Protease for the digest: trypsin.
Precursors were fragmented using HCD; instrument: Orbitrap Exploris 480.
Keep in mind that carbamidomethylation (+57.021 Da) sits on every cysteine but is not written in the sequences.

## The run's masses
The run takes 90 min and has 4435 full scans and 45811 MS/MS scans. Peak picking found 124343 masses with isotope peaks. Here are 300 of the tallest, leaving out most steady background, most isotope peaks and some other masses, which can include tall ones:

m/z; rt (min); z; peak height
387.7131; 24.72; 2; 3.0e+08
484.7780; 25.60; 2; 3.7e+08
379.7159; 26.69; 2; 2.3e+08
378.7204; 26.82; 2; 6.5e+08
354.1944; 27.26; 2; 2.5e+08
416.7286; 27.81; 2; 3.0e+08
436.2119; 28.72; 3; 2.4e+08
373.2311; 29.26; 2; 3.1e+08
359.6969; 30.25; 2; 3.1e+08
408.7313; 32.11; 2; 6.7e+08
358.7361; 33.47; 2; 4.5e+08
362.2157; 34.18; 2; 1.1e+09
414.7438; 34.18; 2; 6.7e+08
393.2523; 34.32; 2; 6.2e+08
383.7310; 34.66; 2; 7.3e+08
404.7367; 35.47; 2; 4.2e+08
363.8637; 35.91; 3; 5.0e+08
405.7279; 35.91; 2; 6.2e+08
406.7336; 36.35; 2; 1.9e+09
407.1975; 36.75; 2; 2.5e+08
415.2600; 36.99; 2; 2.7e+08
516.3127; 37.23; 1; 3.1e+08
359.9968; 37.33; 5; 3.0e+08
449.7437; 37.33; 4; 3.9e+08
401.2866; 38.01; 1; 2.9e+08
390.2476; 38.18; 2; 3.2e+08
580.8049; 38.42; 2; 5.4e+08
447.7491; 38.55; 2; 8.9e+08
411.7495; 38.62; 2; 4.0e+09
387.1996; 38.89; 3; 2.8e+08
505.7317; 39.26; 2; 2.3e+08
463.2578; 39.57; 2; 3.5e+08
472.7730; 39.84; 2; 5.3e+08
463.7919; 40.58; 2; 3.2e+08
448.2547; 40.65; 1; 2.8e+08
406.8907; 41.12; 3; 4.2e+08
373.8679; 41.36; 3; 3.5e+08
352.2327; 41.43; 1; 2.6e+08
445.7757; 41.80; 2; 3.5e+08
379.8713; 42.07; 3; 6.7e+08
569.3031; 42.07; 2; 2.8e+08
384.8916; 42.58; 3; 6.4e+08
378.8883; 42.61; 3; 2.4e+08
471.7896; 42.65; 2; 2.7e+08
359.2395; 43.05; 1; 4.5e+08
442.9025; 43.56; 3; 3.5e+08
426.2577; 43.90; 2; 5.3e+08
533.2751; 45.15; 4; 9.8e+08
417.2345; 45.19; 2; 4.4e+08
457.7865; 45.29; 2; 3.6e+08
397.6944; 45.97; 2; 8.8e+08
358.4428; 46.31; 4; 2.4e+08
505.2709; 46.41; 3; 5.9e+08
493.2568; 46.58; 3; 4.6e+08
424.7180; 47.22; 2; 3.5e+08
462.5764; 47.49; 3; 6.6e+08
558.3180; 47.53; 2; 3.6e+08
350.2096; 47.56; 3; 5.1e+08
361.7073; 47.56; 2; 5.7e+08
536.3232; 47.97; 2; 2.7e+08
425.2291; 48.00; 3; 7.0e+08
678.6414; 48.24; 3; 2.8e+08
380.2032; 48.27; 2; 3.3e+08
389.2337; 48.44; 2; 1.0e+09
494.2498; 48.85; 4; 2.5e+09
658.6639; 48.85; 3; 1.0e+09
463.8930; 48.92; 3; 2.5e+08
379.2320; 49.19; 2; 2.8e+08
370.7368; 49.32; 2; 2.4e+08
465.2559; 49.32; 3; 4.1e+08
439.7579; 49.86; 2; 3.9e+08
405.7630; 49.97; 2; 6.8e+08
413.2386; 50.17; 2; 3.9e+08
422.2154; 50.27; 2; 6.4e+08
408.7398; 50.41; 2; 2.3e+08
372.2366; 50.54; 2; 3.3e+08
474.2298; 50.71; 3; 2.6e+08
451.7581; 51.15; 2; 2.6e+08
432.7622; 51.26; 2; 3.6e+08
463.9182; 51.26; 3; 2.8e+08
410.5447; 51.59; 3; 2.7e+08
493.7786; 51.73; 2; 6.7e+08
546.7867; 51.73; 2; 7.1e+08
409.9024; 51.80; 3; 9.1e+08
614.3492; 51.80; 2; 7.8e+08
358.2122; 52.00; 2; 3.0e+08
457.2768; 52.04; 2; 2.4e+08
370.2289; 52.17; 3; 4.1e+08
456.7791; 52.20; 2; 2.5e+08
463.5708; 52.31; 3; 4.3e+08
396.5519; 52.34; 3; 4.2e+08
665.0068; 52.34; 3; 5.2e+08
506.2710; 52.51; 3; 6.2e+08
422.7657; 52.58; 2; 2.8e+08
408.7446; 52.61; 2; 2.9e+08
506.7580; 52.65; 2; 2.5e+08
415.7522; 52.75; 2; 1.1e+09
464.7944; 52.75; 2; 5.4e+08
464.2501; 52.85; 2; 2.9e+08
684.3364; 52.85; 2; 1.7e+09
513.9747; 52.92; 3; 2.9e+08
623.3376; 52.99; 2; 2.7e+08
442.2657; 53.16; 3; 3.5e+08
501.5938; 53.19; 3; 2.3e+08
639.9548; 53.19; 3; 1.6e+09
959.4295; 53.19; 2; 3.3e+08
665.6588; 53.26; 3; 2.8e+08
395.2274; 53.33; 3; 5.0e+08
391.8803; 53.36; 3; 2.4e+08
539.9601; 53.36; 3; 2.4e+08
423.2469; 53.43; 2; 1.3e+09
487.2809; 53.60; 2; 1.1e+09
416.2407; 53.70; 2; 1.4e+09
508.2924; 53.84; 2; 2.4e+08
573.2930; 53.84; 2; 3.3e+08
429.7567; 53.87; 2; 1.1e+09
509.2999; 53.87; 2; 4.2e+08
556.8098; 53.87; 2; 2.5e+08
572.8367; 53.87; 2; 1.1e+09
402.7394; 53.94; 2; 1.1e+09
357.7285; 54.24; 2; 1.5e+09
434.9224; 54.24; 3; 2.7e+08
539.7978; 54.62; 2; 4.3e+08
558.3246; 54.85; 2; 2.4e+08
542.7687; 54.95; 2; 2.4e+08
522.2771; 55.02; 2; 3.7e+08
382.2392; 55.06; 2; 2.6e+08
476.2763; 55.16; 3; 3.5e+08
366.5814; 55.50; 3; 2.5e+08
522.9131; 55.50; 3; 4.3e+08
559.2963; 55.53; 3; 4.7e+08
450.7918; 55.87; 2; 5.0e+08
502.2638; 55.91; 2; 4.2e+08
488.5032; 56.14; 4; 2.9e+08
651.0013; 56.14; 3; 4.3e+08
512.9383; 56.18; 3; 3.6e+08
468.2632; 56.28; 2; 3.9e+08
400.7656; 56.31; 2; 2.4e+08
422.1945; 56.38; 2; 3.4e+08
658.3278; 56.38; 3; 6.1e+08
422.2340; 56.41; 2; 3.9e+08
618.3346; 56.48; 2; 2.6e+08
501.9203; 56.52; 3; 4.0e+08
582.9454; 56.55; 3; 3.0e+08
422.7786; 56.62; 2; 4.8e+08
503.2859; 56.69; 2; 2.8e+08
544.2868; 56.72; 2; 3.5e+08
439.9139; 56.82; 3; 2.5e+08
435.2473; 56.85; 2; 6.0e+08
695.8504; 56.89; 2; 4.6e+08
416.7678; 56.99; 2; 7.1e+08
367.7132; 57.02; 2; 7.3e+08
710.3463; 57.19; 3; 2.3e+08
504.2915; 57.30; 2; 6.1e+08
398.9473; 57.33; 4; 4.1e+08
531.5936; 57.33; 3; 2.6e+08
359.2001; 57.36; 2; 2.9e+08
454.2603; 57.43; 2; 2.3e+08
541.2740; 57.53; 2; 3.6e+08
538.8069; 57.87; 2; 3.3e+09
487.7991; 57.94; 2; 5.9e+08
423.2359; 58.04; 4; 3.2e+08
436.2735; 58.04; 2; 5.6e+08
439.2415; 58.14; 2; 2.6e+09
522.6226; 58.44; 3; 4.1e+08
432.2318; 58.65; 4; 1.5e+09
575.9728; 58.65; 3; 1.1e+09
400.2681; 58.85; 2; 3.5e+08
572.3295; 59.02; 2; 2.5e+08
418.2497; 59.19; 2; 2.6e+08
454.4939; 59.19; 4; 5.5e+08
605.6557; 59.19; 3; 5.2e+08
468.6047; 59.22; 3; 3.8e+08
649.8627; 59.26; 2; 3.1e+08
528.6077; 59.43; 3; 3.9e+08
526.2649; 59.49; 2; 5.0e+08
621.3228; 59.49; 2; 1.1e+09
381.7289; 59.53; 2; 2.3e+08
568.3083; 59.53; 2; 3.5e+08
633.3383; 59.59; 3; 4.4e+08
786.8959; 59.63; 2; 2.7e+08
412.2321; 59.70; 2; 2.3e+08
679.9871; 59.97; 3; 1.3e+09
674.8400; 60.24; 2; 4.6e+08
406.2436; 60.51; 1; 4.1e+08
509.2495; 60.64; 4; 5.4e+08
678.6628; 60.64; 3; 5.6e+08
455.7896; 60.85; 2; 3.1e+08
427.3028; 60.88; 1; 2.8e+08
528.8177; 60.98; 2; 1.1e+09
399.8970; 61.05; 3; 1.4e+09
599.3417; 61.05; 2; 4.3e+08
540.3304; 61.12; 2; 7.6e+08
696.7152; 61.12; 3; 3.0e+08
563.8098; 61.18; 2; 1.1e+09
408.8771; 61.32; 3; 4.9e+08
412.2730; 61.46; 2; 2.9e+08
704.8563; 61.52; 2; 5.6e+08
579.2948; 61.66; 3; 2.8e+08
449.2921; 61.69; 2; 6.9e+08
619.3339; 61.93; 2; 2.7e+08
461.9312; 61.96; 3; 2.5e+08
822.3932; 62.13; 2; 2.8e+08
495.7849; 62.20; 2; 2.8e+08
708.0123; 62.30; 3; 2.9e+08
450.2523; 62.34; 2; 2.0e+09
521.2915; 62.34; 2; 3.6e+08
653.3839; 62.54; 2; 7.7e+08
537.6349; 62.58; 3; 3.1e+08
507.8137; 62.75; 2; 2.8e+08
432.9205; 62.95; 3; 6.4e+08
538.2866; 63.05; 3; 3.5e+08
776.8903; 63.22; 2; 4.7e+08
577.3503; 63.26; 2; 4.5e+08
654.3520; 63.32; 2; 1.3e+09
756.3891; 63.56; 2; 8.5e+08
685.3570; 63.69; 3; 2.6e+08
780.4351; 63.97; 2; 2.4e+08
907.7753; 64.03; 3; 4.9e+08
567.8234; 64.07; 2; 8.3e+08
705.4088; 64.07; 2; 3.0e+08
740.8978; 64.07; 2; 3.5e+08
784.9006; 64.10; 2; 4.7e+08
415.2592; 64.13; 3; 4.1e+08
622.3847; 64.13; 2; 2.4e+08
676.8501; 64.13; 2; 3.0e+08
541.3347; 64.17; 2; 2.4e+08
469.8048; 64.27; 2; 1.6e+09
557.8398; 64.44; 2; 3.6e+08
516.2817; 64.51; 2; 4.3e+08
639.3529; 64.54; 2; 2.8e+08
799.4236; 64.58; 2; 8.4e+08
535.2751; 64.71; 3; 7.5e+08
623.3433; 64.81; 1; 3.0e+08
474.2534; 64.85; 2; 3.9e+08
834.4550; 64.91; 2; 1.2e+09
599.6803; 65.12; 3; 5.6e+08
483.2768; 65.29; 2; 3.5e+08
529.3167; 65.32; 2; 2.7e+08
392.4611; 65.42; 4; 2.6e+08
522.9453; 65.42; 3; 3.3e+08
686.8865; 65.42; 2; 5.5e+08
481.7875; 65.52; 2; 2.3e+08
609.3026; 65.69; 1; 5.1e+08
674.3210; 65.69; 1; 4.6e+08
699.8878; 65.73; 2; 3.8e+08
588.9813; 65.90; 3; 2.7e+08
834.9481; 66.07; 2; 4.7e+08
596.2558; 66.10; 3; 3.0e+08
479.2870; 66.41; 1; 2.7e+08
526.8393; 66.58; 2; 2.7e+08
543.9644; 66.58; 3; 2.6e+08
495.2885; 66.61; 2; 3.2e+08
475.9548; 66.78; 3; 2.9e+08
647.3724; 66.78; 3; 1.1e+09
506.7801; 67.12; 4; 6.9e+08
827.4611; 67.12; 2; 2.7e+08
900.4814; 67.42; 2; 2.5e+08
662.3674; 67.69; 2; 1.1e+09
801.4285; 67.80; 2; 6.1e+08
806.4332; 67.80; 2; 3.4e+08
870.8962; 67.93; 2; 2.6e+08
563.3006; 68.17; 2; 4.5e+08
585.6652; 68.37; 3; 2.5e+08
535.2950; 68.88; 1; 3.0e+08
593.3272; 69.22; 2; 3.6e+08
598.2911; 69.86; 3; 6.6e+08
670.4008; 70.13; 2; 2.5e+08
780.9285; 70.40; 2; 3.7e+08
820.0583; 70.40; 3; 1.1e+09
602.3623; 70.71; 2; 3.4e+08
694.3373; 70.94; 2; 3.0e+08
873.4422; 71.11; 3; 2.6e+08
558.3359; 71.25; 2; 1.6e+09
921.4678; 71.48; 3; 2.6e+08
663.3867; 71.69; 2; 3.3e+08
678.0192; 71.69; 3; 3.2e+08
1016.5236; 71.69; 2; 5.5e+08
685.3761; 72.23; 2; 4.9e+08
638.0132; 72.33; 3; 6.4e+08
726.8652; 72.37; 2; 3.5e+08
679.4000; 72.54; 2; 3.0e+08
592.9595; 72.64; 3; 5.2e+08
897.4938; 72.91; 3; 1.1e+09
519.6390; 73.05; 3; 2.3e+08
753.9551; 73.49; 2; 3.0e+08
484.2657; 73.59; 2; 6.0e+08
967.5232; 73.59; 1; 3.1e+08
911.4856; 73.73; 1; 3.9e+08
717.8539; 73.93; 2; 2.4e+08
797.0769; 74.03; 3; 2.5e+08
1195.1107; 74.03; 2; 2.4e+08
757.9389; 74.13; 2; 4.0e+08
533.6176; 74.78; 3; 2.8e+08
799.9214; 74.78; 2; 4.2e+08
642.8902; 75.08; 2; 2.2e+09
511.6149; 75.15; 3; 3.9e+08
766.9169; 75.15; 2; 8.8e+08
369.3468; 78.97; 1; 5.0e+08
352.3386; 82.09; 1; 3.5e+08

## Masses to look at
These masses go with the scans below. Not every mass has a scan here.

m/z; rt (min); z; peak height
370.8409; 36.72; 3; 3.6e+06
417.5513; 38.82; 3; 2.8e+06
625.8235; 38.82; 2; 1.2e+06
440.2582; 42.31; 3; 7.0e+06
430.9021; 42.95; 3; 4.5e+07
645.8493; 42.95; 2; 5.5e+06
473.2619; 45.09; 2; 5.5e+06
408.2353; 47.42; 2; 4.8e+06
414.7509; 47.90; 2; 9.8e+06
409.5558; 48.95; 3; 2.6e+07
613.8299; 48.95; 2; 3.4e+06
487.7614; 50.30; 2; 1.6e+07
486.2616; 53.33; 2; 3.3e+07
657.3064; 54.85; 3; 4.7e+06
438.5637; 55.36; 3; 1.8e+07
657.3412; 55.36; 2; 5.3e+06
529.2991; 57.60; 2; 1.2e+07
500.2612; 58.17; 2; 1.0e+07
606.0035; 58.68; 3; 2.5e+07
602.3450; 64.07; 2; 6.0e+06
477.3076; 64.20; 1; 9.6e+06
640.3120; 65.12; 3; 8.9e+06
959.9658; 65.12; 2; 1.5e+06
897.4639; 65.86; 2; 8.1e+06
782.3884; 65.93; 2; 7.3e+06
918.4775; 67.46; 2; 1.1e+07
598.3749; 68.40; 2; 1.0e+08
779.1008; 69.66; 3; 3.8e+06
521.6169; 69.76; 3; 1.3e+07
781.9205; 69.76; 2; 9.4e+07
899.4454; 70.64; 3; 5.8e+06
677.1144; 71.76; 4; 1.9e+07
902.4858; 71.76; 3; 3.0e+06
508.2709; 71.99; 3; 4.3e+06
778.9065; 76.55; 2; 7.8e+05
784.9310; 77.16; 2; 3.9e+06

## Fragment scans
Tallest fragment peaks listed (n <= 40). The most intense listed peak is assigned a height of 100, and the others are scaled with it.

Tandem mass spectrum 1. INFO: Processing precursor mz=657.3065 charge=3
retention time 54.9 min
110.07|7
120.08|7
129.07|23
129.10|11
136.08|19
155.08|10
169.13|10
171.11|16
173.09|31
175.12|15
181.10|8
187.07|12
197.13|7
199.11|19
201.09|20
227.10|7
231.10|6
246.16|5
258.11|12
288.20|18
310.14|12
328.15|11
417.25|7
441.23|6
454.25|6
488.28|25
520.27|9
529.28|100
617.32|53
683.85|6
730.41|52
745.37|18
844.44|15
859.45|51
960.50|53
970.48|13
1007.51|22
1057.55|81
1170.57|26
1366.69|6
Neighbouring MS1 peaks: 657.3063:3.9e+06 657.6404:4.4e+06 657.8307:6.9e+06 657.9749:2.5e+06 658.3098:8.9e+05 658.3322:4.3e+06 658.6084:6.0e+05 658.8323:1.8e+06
Marked peaks: immonium H at 110.07 | immonium Y at 136.08 | a2 at 173.09 | y1 at 175.12 | b2 at 201.09 | y2 at 246.16 | y4 at 454.25 | y11^2 at 683.85 | y6 at 745.37 | y7 at 844.44 | y8 at 1007.51 | y9 at 1170.57 | y11 at 1366.69
Proposed sequence: AESSDNPVYYVQYAHAR (prob. 0.99)
Likely also present: AGEPTELEAELR (2+, m/z 657.83): b2 at 129.07 | b3 at 258.11 | y2 at 288.20 | y3 at 417.25 | y4 at 488.28 | y5 at 617.32 | y6 at 730.41 | y7 at 859.45 | y8 at 960.50 | y9 at 1057.55

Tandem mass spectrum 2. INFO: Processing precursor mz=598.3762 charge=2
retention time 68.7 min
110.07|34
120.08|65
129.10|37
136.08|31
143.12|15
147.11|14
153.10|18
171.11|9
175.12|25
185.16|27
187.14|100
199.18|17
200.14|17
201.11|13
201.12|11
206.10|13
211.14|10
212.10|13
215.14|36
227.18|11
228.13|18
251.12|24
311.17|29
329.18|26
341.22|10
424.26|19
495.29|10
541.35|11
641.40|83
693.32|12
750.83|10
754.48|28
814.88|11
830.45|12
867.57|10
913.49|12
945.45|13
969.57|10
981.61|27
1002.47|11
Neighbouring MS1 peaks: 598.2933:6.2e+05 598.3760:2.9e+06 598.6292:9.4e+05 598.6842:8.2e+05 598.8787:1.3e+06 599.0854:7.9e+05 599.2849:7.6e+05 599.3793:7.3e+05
Marked peaks: y1-18 at 129.10 | y1 at 147.11 | a2 at 187.14 | int LL-28 at 199.18 | y2-18 at 200.14 | y2-17 at 201.12 | int LP at 211.14 | int PN at 212.10 | b2 at 215.14 | int LL at 227.18 | int LN at 228.13 | b3-18 at 311.17 | b3 at 329.18 | int LNL at 341.22 | b4-18 at 424.26 | int PNVLA at 495.29 | y6 at 641.40 | y7 at 754.48 | y8 at 867.57 | y9 at 981.61
Proposed sequence: TLNLLPNVLAK (prob. 0.99)

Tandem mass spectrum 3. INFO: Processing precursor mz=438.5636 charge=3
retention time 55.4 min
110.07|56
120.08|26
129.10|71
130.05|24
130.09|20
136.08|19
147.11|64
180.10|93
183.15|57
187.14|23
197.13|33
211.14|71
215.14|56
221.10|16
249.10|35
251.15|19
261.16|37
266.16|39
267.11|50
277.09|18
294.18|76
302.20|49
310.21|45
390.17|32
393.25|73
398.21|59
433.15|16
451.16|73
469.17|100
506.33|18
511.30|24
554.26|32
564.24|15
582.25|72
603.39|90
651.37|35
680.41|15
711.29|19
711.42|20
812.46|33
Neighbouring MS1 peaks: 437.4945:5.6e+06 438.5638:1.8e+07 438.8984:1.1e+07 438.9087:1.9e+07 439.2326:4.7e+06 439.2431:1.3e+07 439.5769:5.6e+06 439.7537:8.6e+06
Marked peaks: immonium H at 110.07 | immonium F at 120.08 | y1-18 at 129.10 | y1-17 at 130.09 | y1 at 147.11 | int PI-28 at 183.15 | y3^2 at 197.13 | int PI at 211.14 | b2-18 at 249.10 | b2 at 267.11 | y2 at 294.18 | y5^2 at 302.20 | int PIV at 310.21 | y3 at 393.25 | b4-18 at 451.16 | b4 at 469.17 | y4 at 506.33 | a5 at 554.26 | b5-18 at 564.24 | b5 at 582.25 | y5 at 603.39 | b6 at 711.29
Proposed sequence: EHSDIEPIVFK (prob. 0.99)
Likely also present: LM[+15.9949]EITSLLHKN (3+, m/z 438.91): y2 at 261.16 | b3 at 390.17 | y3 at 398.21 | y4 at 511.30 | y6 at 711.42 | y7 at 812.46

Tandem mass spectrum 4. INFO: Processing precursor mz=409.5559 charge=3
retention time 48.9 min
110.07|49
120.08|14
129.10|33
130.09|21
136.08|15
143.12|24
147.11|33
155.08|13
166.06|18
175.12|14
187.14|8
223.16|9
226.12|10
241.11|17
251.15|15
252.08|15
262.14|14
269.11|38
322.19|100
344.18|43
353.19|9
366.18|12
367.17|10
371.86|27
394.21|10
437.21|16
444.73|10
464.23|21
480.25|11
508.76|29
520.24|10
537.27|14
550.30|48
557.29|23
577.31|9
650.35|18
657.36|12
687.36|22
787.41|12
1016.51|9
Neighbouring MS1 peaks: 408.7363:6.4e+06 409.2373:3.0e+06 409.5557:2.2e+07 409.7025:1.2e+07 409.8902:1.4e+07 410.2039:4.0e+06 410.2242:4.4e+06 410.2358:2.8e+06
Marked peaks: immonium H at 110.07 | immonium F at 120.08 | y1-18 at 129.10 | y1-17 at 130.09 | y1 at 147.11 | int PGA at 226.12 | y2 at 262.14 | int GATH at 367.17 | y10^3 at 371.86 | y6^2 at 394.21 | y7^2 at 444.73 | int PGATH at 464.23 | y8^2 at 480.25 | y9^2 at 508.76 | y4-17 at 520.24 | y4 at 537.27 | y10^2 at 557.29 | b6 at 577.31 | y5 at 650.35 | y6 at 787.41 | y9 at 1016.51
Proposed sequence: IPGATHIQFDK (prob. 0.99)

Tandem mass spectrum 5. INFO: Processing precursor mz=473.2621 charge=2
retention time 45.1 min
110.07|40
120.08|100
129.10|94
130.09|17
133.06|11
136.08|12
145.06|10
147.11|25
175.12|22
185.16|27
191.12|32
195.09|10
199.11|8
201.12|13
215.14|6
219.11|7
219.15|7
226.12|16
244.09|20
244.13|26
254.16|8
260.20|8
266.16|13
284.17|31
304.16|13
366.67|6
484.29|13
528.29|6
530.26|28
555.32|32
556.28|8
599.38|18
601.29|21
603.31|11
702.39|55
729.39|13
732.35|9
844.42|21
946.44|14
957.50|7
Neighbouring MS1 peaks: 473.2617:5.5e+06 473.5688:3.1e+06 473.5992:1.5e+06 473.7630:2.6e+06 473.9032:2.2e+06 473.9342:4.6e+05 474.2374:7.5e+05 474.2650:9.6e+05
Marked peaks: immonium H at 110.07 | immonium F at 120.08 | y1-18 at 129.10 | y1-17 at 130.09 | b2 at 145.06 | y1 at 147.11 | int FA-28 at 191.12 | int SI at 201.12 | int FA at 219.11 | b3-18 at 226.12 | b3 at 244.13 | y2-18 at 266.16 | y2 at 284.17 | y4 at 484.29 | y5 at 555.32 | y6 at 702.39
Proposed sequence: SGVFASIHK (prob. 0.99)

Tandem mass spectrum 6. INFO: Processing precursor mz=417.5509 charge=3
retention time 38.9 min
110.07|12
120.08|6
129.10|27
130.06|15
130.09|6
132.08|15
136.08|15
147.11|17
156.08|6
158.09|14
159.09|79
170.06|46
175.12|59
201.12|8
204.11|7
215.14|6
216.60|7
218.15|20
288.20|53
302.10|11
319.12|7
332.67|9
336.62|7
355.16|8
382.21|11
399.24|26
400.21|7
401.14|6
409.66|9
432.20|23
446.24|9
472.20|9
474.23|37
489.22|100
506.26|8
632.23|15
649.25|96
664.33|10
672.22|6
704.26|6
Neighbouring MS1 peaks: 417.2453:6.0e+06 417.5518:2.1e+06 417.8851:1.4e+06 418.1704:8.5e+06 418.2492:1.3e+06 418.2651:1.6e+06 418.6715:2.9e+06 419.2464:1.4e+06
Marked peaks: y1-18 at 129.10 | y1-17 at 130.09 | immonium Y at 136.08 | y1 at 147.11 | y5^2 at 332.67 | a4 at 446.24 | b4 at 474.23 | y5 at 664.33
Proposed sequence: TRSEIPEQYK (prob. 0.90)

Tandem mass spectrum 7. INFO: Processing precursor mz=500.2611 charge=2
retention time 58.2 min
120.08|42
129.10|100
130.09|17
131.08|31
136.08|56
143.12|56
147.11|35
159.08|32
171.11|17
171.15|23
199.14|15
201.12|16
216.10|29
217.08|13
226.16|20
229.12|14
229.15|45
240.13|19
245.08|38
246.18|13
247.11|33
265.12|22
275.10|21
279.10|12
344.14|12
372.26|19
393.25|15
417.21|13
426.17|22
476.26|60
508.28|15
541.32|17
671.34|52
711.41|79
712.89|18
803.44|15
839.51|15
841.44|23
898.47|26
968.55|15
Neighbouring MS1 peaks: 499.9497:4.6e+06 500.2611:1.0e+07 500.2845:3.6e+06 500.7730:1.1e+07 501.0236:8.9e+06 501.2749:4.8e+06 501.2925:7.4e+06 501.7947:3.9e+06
Marked peaks: immonium F at 120.08 | y1-18 at 129.10 | y1-17 at 130.09 | a2 at 131.08 | immonium Y at 136.08 | y1 at 147.11 | b2 at 159.08 | b3 at 216.10 | y2-17 at 229.15 | y2 at 246.18 | y3 at 393.25 | int YDF at 426.17 | y4 at 508.28 | y5 at 671.34 | y7 at 841.44 | y8 at 898.47
Proposed sequence: TGGIYDFVK (prob. 0.99)

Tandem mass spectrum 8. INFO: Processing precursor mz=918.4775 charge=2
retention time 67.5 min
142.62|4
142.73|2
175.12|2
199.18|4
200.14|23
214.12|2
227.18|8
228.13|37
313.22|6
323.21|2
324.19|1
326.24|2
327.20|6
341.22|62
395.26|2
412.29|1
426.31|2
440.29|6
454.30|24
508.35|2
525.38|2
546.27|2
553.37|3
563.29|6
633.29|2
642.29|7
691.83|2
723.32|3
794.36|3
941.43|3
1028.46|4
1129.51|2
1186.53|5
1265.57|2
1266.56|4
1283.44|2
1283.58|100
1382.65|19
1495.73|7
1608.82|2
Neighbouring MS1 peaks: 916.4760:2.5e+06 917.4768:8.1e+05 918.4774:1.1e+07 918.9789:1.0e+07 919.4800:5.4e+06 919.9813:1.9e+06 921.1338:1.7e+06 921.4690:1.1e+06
Marked peaks: y1 at 175.12 | int IL-28 at 199.18 | a2 at 200.14 | int IL at 227.18 | b2 at 228.13 | a3 at 313.22 | b3-18 at 323.21 | b3-17 at 324.19 | int LIV at 326.24 | b3 at 341.22 | a4 at 426.31 | b4 at 454.30 | a5 at 525.38 | y5-17 at 546.27 | b5 at 553.37 | y5 at 563.29 | y12-18^2 at 633.29 | y12^2 at 642.29 | y13^2 at 691.83 | y6 at 723.32 | y7 at 794.36 | y8 at 941.43 | y9 at 1028.46 | y10 at 1129.51 | y11 at 1186.53 | y12-18 at 1265.57 | y12-17 at 1266.56 | y12 at 1283.58 | y13 at 1382.65 | y14 at 1495.73 | y15 at 1608.82
Proposed sequence: NILIVPGTSFACPGYAR (prob. 0.99)

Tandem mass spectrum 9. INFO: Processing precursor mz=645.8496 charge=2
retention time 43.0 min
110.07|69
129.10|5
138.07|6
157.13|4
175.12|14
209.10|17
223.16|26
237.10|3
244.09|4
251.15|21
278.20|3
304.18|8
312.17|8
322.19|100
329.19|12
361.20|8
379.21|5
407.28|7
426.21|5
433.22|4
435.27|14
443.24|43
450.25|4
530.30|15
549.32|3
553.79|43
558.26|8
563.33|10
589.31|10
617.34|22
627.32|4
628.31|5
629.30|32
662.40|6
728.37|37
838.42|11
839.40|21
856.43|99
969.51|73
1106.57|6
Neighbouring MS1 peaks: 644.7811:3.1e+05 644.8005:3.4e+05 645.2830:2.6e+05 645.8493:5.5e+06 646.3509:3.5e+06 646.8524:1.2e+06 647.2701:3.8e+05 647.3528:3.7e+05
Marked peaks: immonium H at 110.07 | a2 at 157.13 | y1 at 175.12 | int AH at 209.10 | int HI-28 at 223.16 | int HI at 251.15 | b3-18 at 304.18 | y3-17 at 312.17 | b3 at 322.19 | y3 at 329.19 | int HIQ at 379.21 | a4 at 407.28 | y4-17 at 426.21 | b4 at 435.27 | y4 at 443.24 | int AHIQ at 450.25 | y10^2 at 553.79 | y5 at 558.26 | b5 at 563.33 | y11^2 at 589.31 | y6 at 629.30 | b6 at 662.40 | y7 at 728.37 | y8-18 at 838.42 | y8-17 at 839.40 | y8 at 856.43 | y9 at 969.51 | y10 at 1106.57
Proposed sequence: IAHIQVADNPGR (prob. 0.99)

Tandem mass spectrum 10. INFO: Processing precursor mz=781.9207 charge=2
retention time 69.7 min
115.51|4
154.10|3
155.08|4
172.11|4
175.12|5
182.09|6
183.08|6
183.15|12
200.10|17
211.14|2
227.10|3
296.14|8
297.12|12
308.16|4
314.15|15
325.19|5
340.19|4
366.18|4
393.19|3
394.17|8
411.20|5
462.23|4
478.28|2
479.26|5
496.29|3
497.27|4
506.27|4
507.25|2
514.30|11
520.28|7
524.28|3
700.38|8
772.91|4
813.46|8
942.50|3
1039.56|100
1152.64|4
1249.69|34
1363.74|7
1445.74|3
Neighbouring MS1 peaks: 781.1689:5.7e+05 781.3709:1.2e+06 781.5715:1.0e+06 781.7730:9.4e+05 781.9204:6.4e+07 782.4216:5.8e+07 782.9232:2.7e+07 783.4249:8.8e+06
Marked peaks: a2 at 172.11 | y1 at 175.12 | b2-18 at 182.09 | b2-17 at 183.08 | int PI-28 at 183.15 | b2 at 200.10 | int PI at 211.14 | int PE at 227.10 | b3-18 at 296.14 | b3-17 at 297.12 | b3 at 314.15 | int NPI at 325.19 | int IPE at 340.19 | b4-18 at 393.19 | b4-17 at 394.17 | b4 at 411.20 | y4-18 at 496.29 | y4-17 at 497.27 | b5-18 at 506.27 | b5-17 at 507.25 | y4 at 514.30 | y8^2 at 520.28 | b5 at 524.28 | y5 at 700.38 | p-18^2 at 772.91 | y6 at 813.46 | y7 at 942.50 | y8 at 1039.56 | y9 at 1152.64 | y10 at 1249.69 | y11 at 1363.74
Proposed sequence: QANPIPEIWPIER (prob. 0.99)

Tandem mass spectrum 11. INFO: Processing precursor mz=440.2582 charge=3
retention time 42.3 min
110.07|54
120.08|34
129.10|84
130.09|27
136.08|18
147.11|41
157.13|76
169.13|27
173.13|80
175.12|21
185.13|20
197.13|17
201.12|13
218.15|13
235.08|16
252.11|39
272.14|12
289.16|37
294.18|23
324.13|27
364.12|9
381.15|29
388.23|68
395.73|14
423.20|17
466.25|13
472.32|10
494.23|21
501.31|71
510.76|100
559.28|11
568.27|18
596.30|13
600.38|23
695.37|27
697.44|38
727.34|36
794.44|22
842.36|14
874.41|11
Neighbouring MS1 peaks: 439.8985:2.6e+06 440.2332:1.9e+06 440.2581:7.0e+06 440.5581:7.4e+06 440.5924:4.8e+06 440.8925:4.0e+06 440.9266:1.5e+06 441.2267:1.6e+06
Marked peaks: immonium H at 110.07 | y1 at 175.12 | b2-17 at 235.08 | b2 at 252.11 | y3-17 at 272.14 | y3 at 289.16 | b3-17 at 364.12 | b3 at 381.15 | y4 at 388.23 | b4 at 494.23 | y5 at 501.31 | y6 at 600.38 | y7 at 697.44
Proposed sequence: NHEIKPVIVGGR (prob. 0.99)

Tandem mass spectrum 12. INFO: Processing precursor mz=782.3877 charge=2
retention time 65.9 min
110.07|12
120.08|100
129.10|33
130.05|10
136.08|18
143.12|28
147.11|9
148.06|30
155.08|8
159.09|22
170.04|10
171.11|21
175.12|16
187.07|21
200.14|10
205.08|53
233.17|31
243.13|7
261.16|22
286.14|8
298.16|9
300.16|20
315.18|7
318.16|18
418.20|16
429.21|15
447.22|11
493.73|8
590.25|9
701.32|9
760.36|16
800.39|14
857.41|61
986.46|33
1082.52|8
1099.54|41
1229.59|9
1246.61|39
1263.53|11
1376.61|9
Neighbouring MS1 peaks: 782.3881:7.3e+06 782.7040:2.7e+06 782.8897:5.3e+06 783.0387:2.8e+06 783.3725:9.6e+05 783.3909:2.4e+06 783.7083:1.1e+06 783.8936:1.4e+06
Marked peaks: immonium F at 120.08 | y1-18 at 130.05 | int IG-28 at 143.12 | y1 at 148.06 | immonium W at 159.09 | int IG at 171.11 | y2-18 at 187.07 | y2 at 205.08 | int LF-28 at 233.17 | int EL at 243.13 | int LF at 261.16 | int VGE at 286.14 | b2-17 at 298.16 | y3-18 at 300.16 | b2 at 315.18 | y3 at 318.16 | b7^2 at 429.21 | y4-18 at 447.22 | b8^2 at 493.73 | b5 at 701.32 | b6 at 800.39 | b7 at 857.41 | b8 at 986.46 | b9-17 at 1082.52 | b9 at 1099.54 | b10-17 at 1229.59 | b10 at 1246.61
Proposed sequence: WKEEQVGELFIGE (prob. 0.99)

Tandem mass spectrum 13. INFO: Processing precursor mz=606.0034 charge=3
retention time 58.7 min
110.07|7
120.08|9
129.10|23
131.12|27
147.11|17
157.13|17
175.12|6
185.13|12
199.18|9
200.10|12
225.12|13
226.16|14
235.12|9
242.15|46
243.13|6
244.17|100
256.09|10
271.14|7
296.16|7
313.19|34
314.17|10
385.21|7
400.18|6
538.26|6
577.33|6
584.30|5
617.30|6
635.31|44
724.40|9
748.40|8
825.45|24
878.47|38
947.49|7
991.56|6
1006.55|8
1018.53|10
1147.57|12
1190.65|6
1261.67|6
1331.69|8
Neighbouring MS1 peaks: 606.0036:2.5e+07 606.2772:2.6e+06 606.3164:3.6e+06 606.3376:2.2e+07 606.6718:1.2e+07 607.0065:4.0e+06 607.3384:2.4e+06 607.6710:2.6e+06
Marked peaks: immonium H at 110.07 | y1-18 at 129.10 | y1 at 147.11 | int AI-28 at 157.13 | int AI at 185.13 | int QA at 200.10 | b2-17 at 225.12 | y2-18 at 226.16 | int PH at 235.12 | b2 at 242.15 | int IE at 243.13 | y2 at 244.17 | int AAQ at 271.14 | b3-17 at 296.16 | b3 at 313.19 | y6-17^2 at 314.17 | int AIEA at 385.21 | int EAAQ at 400.18 | int PHALTD at 635.31 | b8 at 825.45 | y8 at 878.47 | y9 at 991.56 | y11 at 1190.65
Proposed sequence: IQAIEAAQLPHALTDPK (prob. 0.99)

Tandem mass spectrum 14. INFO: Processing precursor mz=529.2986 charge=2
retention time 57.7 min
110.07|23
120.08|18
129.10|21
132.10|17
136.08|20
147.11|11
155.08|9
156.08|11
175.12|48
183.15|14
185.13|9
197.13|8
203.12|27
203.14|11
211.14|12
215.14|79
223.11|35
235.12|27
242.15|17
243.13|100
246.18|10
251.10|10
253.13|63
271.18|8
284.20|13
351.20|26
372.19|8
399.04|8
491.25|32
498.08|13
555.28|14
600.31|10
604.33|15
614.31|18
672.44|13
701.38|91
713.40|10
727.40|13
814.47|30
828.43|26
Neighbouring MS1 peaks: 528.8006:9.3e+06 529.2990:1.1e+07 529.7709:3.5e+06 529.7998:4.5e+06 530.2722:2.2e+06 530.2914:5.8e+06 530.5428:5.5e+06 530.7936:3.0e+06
Marked peaks: y1-18 at 129.10 | y1 at 147.11 | int LP-28 at 183.15 | int LP at 211.14 | a2 at 215.14 | b2 at 243.13 | y6^2 at 351.20 | y3-18 at 372.19 | y4 at 491.25 | int PLTQD at 555.28 | y5 at 604.33 | y6 at 701.38 | y7 at 814.47
Proposed sequence: LELPLTQDK at M+1 (prob. 0.90)

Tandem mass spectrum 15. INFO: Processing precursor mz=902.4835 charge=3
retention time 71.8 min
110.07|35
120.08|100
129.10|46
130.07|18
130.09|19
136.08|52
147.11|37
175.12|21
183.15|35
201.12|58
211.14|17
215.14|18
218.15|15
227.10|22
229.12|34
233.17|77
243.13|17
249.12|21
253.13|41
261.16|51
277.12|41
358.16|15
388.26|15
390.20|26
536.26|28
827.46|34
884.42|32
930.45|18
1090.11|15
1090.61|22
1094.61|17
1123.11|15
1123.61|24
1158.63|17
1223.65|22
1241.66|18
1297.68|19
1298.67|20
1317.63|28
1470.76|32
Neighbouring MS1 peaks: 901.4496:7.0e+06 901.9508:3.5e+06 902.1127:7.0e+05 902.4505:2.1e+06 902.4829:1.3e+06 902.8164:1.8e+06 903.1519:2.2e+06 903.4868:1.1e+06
Marked peaks: immonium H at 110.07 | immonium F at 120.08 | a2 at 233.17 | y2 at 253.13 | b2 at 261.16 | b3 at 390.20 | y4 at 536.26 | b8 at 827.46 | y22^2 at 1123.11 | y22^2 M+1 at 1123.61 | y23^2 at 1158.63 | y14 at 1470.76
Proposed sequence: IFEAGPVIATHVGPGAVGLVFHPWPH (prob. 0.90)

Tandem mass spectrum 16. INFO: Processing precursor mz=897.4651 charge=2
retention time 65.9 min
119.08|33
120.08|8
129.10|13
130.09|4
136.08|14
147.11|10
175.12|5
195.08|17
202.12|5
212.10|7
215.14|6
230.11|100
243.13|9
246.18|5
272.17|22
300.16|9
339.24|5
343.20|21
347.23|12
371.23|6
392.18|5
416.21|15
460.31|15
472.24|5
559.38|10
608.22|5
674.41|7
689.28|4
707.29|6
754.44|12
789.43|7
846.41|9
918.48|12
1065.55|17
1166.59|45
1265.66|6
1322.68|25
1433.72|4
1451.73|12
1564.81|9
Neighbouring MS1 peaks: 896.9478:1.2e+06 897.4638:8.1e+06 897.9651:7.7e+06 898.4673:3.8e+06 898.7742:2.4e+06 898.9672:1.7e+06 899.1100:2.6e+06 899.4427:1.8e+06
Marked peaks: immonium F at 120.08 | y1-18 at 129.10 | y1-17 at 130.09 | y1 at 147.11 | a2 at 202.12 | b2-18 at 212.10 | int LT at 215.14 | b2 at 230.11 | int LE at 243.13 | y2 at 246.18 | int LEG at 300.16 | b3 at 343.20 | y3 at 347.23 | y4 at 460.31 | b4 at 472.24 | y5 at 559.38 | y6 at 674.41 | y7 at 789.43 | y8 at 918.48 | y9 at 1065.55 | y10 at 1166.59 | y11 at 1265.66 | y12 at 1322.68 | y13-18 at 1433.72 | y13 at 1451.73 | y14 at 1564.81
Proposed sequence: TQLEGVTFEDDVLTVK (prob. 0.99)

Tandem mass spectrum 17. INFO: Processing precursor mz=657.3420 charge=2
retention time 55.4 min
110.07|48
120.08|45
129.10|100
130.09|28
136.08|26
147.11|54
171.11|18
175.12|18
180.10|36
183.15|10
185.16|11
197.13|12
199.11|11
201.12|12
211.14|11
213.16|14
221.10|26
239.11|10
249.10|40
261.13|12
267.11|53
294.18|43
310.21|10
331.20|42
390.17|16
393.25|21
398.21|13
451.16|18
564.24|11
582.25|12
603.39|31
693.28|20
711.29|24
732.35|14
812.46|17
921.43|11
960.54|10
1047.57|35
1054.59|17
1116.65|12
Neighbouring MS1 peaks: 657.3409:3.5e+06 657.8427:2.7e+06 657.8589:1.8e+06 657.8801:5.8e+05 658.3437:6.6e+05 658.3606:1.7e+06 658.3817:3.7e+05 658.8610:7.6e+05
Same neutral mass as scan 3, at another charge and at about the same time. Recurring here: that scan's b2, b5, b6, y1, y2, y3 and y5.
Marked peaks: immonium H at 110.07 | immonium F at 120.08 | y1-18 at 129.10 | y1-17 at 130.09 | y1 at 147.11 | int PI-28 at 183.15 | int IV-28 at 185.16 | int PI at 211.14 | int IV at 213.16 | a2 at 239.11 | b2-18 at 249.10 | b2 at 267.11 | y2 at 294.18 | int PIV at 310.21 | y3 at 393.25 | b4-18 at 451.16 | b5-18 at 564.24 | b5 at 582.25 | y5 at 603.39 | b6-18 at 693.28 | b6 at 711.29 | b8 at 921.43 | y8 at 960.54 | y9 at 1047.57
Proposed sequence: EHSDIEPIVFK (prob. 0.99)

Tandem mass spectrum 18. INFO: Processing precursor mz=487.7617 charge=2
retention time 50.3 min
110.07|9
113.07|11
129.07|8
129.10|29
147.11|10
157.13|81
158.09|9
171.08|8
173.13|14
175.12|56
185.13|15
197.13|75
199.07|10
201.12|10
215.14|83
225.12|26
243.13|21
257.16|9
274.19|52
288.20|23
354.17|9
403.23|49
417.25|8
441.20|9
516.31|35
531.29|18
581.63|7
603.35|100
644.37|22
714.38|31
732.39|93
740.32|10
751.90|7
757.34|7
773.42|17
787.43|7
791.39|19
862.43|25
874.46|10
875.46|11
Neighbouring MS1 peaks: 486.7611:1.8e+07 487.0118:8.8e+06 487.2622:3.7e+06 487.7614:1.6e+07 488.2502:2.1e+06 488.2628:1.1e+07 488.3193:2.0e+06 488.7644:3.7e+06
Marked peaks: y1-17 at 158.09 | int SL-28 at 173.13 | y1 at 175.12 | int SL at 201.12 | a2 at 215.14 | b2-18 at 225.12 | b2 at 243.13 | y2-17 at 257.16 | y2 at 274.19 | b3-18 at 354.17 | y3 at 403.23 | b4-18 at 441.20 | y4 at 516.31 | y5 at 603.35 | y6-18 at 714.38 | y6 at 732.39
Proposed sequence: ELESLEVR (prob. 0.99)
Likely also present: AIQELRDDKTELNELR (4+, m/z 486.51): b2 at 185.13 | y2 at 288.20 | y3 at 417.25 | y4 at 531.29 | y5 at 644.37 | y6 at 773.42 | y7 at 874.46

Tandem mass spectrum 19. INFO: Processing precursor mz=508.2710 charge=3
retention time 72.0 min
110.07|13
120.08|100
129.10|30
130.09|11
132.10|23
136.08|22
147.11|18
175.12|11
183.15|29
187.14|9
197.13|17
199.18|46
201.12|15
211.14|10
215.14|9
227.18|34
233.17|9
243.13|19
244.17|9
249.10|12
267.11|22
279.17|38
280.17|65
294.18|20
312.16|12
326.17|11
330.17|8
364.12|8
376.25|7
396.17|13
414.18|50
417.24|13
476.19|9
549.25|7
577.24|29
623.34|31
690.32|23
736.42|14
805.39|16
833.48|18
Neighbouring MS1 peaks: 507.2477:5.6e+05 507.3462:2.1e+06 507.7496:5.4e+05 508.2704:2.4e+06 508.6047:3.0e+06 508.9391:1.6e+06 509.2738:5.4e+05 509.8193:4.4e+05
Marked peaks: immonium H at 110.07 | immonium F at 120.08 | y1-18 at 129.10 | y1-17 at 130.09 | immonium Y at 136.08 | y1 at 147.11 | int LP-28 at 183.15 | int TL-28 at 187.14 | int TL-18 at 197.13 | int LP at 211.14 | int TL at 215.14 | b2-18 at 249.10 | b2 at 267.11 | y2 at 294.18 | int IDT-18 at 312.16 | int PID at 326.17 | int IDT at 330.17 | b3-18 at 396.17 | b3 at 414.18 | y7^2 at 417.24 | a4 at 549.25 | b4 at 577.24 | y5 at 623.34 | b5 at 690.32 | y6 at 736.42 | y7 at 833.48
Proposed sequence: EHFYLPIDTLFK (prob. 0.99)

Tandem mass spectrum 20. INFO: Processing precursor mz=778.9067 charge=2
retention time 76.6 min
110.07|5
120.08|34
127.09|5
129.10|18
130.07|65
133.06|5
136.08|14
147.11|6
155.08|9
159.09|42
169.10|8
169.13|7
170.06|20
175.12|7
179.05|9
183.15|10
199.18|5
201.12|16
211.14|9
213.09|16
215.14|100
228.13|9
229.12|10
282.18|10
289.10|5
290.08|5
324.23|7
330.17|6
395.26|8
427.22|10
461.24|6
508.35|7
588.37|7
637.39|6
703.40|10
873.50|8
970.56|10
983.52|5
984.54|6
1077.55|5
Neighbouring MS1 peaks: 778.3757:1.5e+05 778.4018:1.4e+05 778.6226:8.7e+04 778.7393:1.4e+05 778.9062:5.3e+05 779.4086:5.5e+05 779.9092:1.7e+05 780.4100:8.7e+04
Marked peaks: immonium F at 120.08 | b2 at 169.10 | y2 at 215.14 | b3 at 282.18 | int PII at 324.23 | y3 at 330.17 | b4 at 395.26 | y4 at 427.22 | b5 at 508.35 | b6 at 637.39 | b9 at 983.52
Proposed sequence: APIILESMQFPDPV (prob. 0.99)

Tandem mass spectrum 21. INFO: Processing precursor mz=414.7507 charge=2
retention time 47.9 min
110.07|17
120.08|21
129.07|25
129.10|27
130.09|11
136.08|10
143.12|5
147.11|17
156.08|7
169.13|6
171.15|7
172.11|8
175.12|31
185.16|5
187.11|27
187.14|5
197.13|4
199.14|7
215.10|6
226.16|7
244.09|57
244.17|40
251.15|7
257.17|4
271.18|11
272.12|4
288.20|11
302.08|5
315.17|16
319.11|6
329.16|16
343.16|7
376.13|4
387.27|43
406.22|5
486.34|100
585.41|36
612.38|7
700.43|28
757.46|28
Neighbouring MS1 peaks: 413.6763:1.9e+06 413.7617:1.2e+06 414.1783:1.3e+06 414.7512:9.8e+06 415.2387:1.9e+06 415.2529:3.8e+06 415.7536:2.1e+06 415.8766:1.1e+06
Marked peaks: b2 at 129.07 | int VV-28 at 171.15 | y1 at 175.12 | int DV-28 at 187.11 | int VV at 199.14 | int DV at 215.10 | b3 at 244.09 | y2-17 at 271.18 | int GDV at 272.12 | y2 at 288.20 | a4 at 315.17 | b4 at 343.16 | y3 at 387.27 | y4 at 486.34 | y5 at 585.41 | y6 at 700.43 | y7 at 757.46
Proposed sequence: AGDVVVIR (prob. 0.99)

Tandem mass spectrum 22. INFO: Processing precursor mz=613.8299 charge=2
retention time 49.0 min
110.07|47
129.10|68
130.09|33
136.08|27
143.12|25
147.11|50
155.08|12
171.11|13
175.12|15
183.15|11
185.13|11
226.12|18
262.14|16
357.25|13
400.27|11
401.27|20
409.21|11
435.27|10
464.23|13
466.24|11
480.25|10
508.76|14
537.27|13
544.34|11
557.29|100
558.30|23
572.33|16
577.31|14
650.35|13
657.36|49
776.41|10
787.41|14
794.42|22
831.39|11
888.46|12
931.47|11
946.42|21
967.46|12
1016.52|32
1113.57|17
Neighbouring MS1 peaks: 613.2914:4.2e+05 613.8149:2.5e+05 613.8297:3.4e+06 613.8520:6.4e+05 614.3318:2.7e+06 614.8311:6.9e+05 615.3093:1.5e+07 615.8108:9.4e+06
The same neutral mass as scan 4, in a different charge state and at about the same time. Shared peaks include that scan's y2, y4, y5, y6, y8^2, y9, y9^2 and y10^2.
Marked peaks: immonium H at 110.07 | y1-18 at 129.10 | y1-17 at 130.09 | y1 at 147.11 | int PG at 155.08 | a2 at 183.15 | int PGA at 226.12 | y2 at 262.14 | y3 at 409.21 | int PGATH at 464.23 | y8^2 at 480.25 | y9^2 at 508.76 | y4 at 537.27 | y10^2 at 557.29 | b6 at 577.31 | y5 at 650.35 | y6 at 787.41 | y7 at 888.46 | y9 at 1016.52 | y10 at 1113.57
Proposed sequence: IPGATHIQFDK (prob. 0.99)

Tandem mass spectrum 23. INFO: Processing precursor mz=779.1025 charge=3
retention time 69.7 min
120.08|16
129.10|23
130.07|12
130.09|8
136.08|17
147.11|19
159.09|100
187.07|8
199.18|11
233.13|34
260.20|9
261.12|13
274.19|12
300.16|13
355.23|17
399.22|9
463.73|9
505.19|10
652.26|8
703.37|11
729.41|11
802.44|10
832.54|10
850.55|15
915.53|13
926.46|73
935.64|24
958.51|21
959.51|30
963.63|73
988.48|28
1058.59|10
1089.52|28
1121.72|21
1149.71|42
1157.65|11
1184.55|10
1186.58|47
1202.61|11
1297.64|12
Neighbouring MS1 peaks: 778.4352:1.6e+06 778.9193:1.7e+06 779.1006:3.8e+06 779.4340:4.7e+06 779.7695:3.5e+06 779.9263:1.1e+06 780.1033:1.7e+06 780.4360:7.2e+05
Marked peaks: immonium F at 120.08 | a2 at 129.10 | y1-17 at 130.09 | immonium Y at 136.08 | y1 at 147.11 | immonium W at 159.09 | int PY-28 at 233.13 | int PY at 261.12 | y7^2 at 463.73 | int PYDE at 505.19 | int PYDEF at 652.26 | b8-18 at 832.54 | b8 at 850.55 | y7 at 926.46 | a9 at 935.64 | b9 at 963.63 | y8 at 1089.52 | a10 at 1121.72 | b10 at 1149.71 | y9 at 1186.58
Proposed sequence: VGLIRPITLWPYPYDEFKK (prob. 0.90)

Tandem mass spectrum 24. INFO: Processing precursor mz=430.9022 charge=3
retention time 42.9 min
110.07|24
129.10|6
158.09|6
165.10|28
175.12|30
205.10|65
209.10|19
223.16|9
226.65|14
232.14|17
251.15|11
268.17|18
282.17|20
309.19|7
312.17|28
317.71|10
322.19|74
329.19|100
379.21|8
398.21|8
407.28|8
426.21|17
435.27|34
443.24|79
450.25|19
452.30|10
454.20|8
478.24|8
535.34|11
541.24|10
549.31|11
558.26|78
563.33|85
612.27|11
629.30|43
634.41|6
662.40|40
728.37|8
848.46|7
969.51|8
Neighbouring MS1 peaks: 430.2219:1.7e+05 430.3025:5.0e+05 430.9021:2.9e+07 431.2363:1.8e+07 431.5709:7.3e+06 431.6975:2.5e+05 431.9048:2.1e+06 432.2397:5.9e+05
Same neutral mass as scan 9, at another charge and at about the same time. The peaks in common include that scan's b6, y1, y3, y4, y5, y6, y7 and y9.
Marked peaks: immonium H at 110.07 | y1-17 at 158.09 | y3^2 at 165.10 | y1 at 175.12 | int AH at 209.10 | int HI-28 at 223.16 | y2 at 232.14 | int HI at 251.15 | b5^2 at 282.17 | y3-17 at 312.17 | b3 at 322.19 | y3 at 329.19 | int HIQ at 379.21 | a4 at 407.28 | y4-17 at 426.21 | b4 at 435.27 | y4 at 443.24 | int AHIQ at 450.25 | a5 at 535.34 | y5-17 at 541.24 | y5 at 558.26 | b5 at 563.33 | y6-17 at 612.27 | y6 at 629.30 | b6 at 662.40 | y7 at 728.37 | b8 at 848.46 | y9 at 969.51
Proposed sequence: IAHIQVADNPGR (prob. 0.99)

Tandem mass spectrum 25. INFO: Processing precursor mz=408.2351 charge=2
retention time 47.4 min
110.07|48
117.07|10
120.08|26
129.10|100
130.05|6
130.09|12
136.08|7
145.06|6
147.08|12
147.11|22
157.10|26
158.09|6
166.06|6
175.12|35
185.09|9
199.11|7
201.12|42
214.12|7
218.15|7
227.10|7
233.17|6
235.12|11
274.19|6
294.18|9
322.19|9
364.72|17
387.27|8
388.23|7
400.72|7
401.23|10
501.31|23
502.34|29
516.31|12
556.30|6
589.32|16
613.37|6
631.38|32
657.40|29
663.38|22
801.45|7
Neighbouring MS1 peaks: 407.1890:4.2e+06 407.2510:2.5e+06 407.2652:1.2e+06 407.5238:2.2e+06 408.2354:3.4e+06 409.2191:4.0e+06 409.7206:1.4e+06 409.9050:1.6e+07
Marked peaks: a2 at 157.10 | y1-17 at 158.09 | y1 at 175.12 | b2 at 185.09 | y6^2 at 364.72 | y4 at 502.34 | y5 at 631.38
Proposed sequence: SPETLLR (prob. 0.98)

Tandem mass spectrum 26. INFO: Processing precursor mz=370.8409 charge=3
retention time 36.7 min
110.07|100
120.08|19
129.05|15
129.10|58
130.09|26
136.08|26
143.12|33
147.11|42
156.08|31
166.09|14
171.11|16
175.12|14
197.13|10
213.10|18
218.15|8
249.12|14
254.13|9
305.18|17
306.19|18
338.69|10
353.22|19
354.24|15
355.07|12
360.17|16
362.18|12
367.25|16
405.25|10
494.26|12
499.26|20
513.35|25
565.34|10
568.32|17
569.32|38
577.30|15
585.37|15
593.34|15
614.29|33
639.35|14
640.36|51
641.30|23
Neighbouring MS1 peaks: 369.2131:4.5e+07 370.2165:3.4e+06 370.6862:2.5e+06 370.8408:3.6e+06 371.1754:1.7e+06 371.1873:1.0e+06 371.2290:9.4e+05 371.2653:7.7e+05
Marked peaks: none
Proposed sequence: none found

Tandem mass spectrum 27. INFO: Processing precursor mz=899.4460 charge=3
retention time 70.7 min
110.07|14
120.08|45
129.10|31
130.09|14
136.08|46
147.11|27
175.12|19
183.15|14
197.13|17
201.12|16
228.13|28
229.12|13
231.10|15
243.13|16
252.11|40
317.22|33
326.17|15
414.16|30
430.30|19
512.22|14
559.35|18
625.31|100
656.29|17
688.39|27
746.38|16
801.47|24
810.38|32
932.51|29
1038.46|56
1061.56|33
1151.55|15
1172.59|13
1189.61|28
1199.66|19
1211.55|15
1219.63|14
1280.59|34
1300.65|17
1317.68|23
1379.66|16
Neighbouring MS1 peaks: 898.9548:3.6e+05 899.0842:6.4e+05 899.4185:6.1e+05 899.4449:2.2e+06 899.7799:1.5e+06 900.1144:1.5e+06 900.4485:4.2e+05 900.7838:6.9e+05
Marked peaks: immonium H at 110.07 | y1-18 at 129.10 | y1-17 at 130.09 | immonium Y at 136.08 | y1 at 147.11 | int DL-28 at 201.12 | int VQ at 228.13 | int DL at 229.12 | int LE at 243.13 | b2 at 252.11 | y3 at 317.22 | int PNSD at 414.16 | y4 at 430.30 | b4 at 512.22 | y5 at 559.35 | b5 at 625.31 | int PNSDLE at 656.29 | y6 at 688.39 | y7 at 801.47 | y8 at 932.51 | b9 at 1038.46 | y9 at 1061.56 | b10 at 1151.55 | y10-17 at 1172.59 | y10 at 1189.61 | b11 at 1280.59 | y11-17 at 1300.65 | y11 at 1317.68 | b12 at 1379.66
Proposed sequence: NHPYIPNSDLEVQQEMLEEIGLK (prob. 0.99)

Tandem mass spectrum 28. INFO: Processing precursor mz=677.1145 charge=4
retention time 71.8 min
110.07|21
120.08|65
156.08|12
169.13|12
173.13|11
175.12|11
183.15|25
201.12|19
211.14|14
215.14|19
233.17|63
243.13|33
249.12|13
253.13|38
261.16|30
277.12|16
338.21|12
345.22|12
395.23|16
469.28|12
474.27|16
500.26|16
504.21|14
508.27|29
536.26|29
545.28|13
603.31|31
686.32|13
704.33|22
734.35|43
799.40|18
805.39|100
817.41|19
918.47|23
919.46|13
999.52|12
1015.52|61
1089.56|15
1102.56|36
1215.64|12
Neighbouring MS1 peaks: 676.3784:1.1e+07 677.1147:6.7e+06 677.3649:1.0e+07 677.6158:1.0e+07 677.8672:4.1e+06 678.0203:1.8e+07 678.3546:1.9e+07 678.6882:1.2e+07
Same neutral mass as scan 15, in a different charge state and at about the same time. Shared peaks include that scan's b2, y2 and y4.
Marked peaks: immonium H at 110.07 | immonium F at 120.08 | y1 at 156.08 | a2 at 233.17 | y2 at 253.13 | b2 at 261.16 | y4 at 536.26 | y9^2 at 545.28 | y7 at 919.46 | y9 at 1089.56
Proposed sequence: IFEAGPVIATHVGPGAVGLVFHPWPH (prob. 0.90)
Likely also present: VTITCEIISPIAMEEGLR (3+, m/z 678.02): y1 at 175.12 | b2 at 201.12 | y3 at 345.22 | y4 at 474.27 | y5 at 603.31 | b6 at 704.33 | y6 at 734.35 | y7 at 805.39 | b7 at 817.41 | y8 at 918.47 | y9 at 1015.52 | y10 at 1102.56 | y11 at 1215.64

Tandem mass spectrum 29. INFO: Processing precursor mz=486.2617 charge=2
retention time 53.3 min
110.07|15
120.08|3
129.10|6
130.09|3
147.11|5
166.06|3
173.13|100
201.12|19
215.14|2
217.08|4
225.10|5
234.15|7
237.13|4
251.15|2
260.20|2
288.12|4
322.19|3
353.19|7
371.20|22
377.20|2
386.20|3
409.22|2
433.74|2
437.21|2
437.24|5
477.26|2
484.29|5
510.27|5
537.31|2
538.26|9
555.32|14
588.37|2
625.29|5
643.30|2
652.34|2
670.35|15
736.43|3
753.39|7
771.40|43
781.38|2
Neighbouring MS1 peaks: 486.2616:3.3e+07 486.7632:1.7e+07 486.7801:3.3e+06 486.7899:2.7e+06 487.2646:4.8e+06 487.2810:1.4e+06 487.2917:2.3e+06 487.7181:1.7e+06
Marked peaks: immonium H at 110.07 | y1-18 at 129.10 | y1-17 at 130.09 | y1 at 147.11 | a2 at 173.13 | b2 at 201.12 | int LT at 215.14 | int TD at 217.08 | int HS at 225.10 | y2 at 234.15 | int IH at 251.15 | int TDA at 288.12 | int AIH at 322.19 | y3-18 at 353.19 | y3 at 371.20 | y7-18^2 at 377.20 | y7^2 at 386.20 | int AIHS at 409.22 | y8-18^2 at 433.74 | int DAIH at 437.21 | p-18^2 at 477.26 | y4 at 484.29 | y5-18 at 537.31 | y5 at 555.32 | y6-18 at 652.34 | y6 at 670.35 | y7-18 at 753.39 | y7 at 771.40
Proposed sequence: SLTDAIHSK (prob. 0.99)

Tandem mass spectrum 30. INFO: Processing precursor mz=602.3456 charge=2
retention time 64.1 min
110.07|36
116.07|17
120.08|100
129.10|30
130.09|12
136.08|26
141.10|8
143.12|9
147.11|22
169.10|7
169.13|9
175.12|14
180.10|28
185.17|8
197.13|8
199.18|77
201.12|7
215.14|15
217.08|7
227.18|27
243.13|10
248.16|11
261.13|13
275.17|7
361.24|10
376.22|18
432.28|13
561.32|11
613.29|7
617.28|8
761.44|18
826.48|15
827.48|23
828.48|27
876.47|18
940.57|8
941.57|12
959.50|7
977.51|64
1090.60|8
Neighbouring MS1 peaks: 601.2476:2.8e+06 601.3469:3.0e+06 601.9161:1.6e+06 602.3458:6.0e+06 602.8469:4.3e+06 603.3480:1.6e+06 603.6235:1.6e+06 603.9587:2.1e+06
Marked peaks: y1-18 at 129.10 | y1-17 at 130.09 | y1 at 147.11 | a2 at 199.18 | b2 at 227.18 | y2 at 248.16 | y3 at 361.24 | y4 at 432.28 | y5 at 561.32 | y7 at 761.44 | y8 at 876.47 | y9-18 at 959.50 | y9 at 977.51 | y10 at 1090.60
Proposed sequence: LLTDSLEALTK (prob. 0.99)

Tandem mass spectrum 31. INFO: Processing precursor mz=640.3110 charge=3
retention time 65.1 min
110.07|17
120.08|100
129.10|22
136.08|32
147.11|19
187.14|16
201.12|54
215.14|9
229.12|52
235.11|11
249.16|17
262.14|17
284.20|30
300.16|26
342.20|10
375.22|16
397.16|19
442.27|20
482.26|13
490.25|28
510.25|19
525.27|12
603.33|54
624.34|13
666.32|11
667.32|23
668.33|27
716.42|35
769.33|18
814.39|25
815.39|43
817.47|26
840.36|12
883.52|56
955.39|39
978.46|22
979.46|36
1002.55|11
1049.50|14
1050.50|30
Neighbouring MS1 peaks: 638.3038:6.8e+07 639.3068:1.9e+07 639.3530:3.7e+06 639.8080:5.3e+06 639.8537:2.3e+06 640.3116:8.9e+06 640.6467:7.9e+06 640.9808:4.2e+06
Marked peaks: immonium H at 110.07 | immonium F at 120.08 | y1-18 at 129.10 | y1 at 147.11 | int TI-28 at 187.14 | int ID-28 at 201.12 | int TI at 215.14 | int ID at 229.12 | y2 at 262.14 | int IID at 342.20 | y3 at 375.22 | b4 at 397.16 | a5 at 482.26 | y4 at 490.25 | b5 at 510.25 | y5 at 603.33 | y12-17^2 at 668.33 | y6 at 716.42 | b8 at 769.33 | y7 at 817.47 | b9 at 840.36 | b10 at 955.39
Proposed sequence: GAMHIGSDADFTIIDLDK (prob. 0.99)

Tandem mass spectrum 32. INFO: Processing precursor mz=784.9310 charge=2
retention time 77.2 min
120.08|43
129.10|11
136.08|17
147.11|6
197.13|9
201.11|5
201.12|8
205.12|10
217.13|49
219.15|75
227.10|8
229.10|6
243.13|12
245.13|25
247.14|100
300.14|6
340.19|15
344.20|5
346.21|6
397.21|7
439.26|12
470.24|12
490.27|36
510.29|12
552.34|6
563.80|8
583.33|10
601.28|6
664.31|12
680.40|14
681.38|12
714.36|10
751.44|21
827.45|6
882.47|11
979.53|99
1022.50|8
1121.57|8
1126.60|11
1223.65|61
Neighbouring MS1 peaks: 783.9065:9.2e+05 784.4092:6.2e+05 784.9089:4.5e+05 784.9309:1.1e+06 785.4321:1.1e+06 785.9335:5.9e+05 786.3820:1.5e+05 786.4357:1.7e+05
Marked peaks: immonium F at 120.08 | y1-18 at 129.10 | immonium Y at 136.08 | y1 at 147.11 | int VP at 197.13 | int PM-28 at 201.11 | int LS at 201.12 | int PF-28 at 217.13 | a2 at 219.15 | int PM at 229.10 | int PF at 245.13 | b2 at 247.14 | int PMA at 300.14 | int VPF at 344.20 | b3 at 346.21 | y3 at 397.21 | int PMAGI at 470.24 | y9^2 at 490.27 | y4 at 510.29 | y10^2 at 563.80 | int PMAGIL at 583.33 | int PFPMAG at 601.28 | y6 at 680.40 | y7 at 751.44 | y8 at 882.47 | y9 at 979.53 | y10 at 1126.60 | y11 at 1223.65
Proposed sequence: FVVPFPMAGILSYK (prob. 0.99)

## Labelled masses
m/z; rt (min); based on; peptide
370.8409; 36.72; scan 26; unassigned
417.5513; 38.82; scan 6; TRSEIPEQYK
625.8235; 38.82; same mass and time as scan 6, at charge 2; TRSEIPEQYK
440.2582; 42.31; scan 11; NHEIKPVIVGGR
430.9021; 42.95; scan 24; IAHIQVADNPGR
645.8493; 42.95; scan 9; IAHIQVADNPGR
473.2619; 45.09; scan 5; SGVFASIHK
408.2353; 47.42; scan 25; SPETLLR
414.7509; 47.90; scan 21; AGDVVVIR
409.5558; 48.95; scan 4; IPGATHIQFDK
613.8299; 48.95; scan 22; IPGATHIQFDK
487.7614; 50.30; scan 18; ELESLEVR
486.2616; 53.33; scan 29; SLTDAIHSK
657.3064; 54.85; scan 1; AESSDNPVYYVQYAHAR
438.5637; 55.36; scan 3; EHSDIEPIVFK
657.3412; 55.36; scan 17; EHSDIEPIVFK
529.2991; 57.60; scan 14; LELPLTQDK at M+1
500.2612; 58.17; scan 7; TGGIYDFVK
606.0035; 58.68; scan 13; IQAIEAAQLPHALTDPK
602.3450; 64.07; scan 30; LLTDSLEALTK
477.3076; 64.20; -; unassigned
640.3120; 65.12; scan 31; GAMHIGSDADFTIIDLDK
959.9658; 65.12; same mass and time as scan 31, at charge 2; GAMHIGSDADFTIIDLDK
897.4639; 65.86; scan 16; TQLEGVTFEDDVLTVK
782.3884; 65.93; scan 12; WKEEQVGELFIGE
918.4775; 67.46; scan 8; NILIVPGTSFACPGYAR
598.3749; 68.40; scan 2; TLNLLPNVLAK
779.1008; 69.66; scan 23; VGLIRPITLWPYPYDEFKK
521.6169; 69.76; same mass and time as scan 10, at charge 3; QANPIPEIWPIER
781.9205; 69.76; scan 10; QANPIPEIWPIER
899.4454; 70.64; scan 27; NHPYIPNSDLEVQQEMLEEIGLK
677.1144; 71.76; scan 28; IFEAGPVIATHVGPGAVGLVFHPWPH
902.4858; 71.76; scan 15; IFEAGPVIATHVGPGAVGLVFHPWPH
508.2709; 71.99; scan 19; EHFYLPIDTLFK
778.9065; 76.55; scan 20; APIILESMQFPDPV
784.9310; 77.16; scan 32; FVVPFPMAGILSYK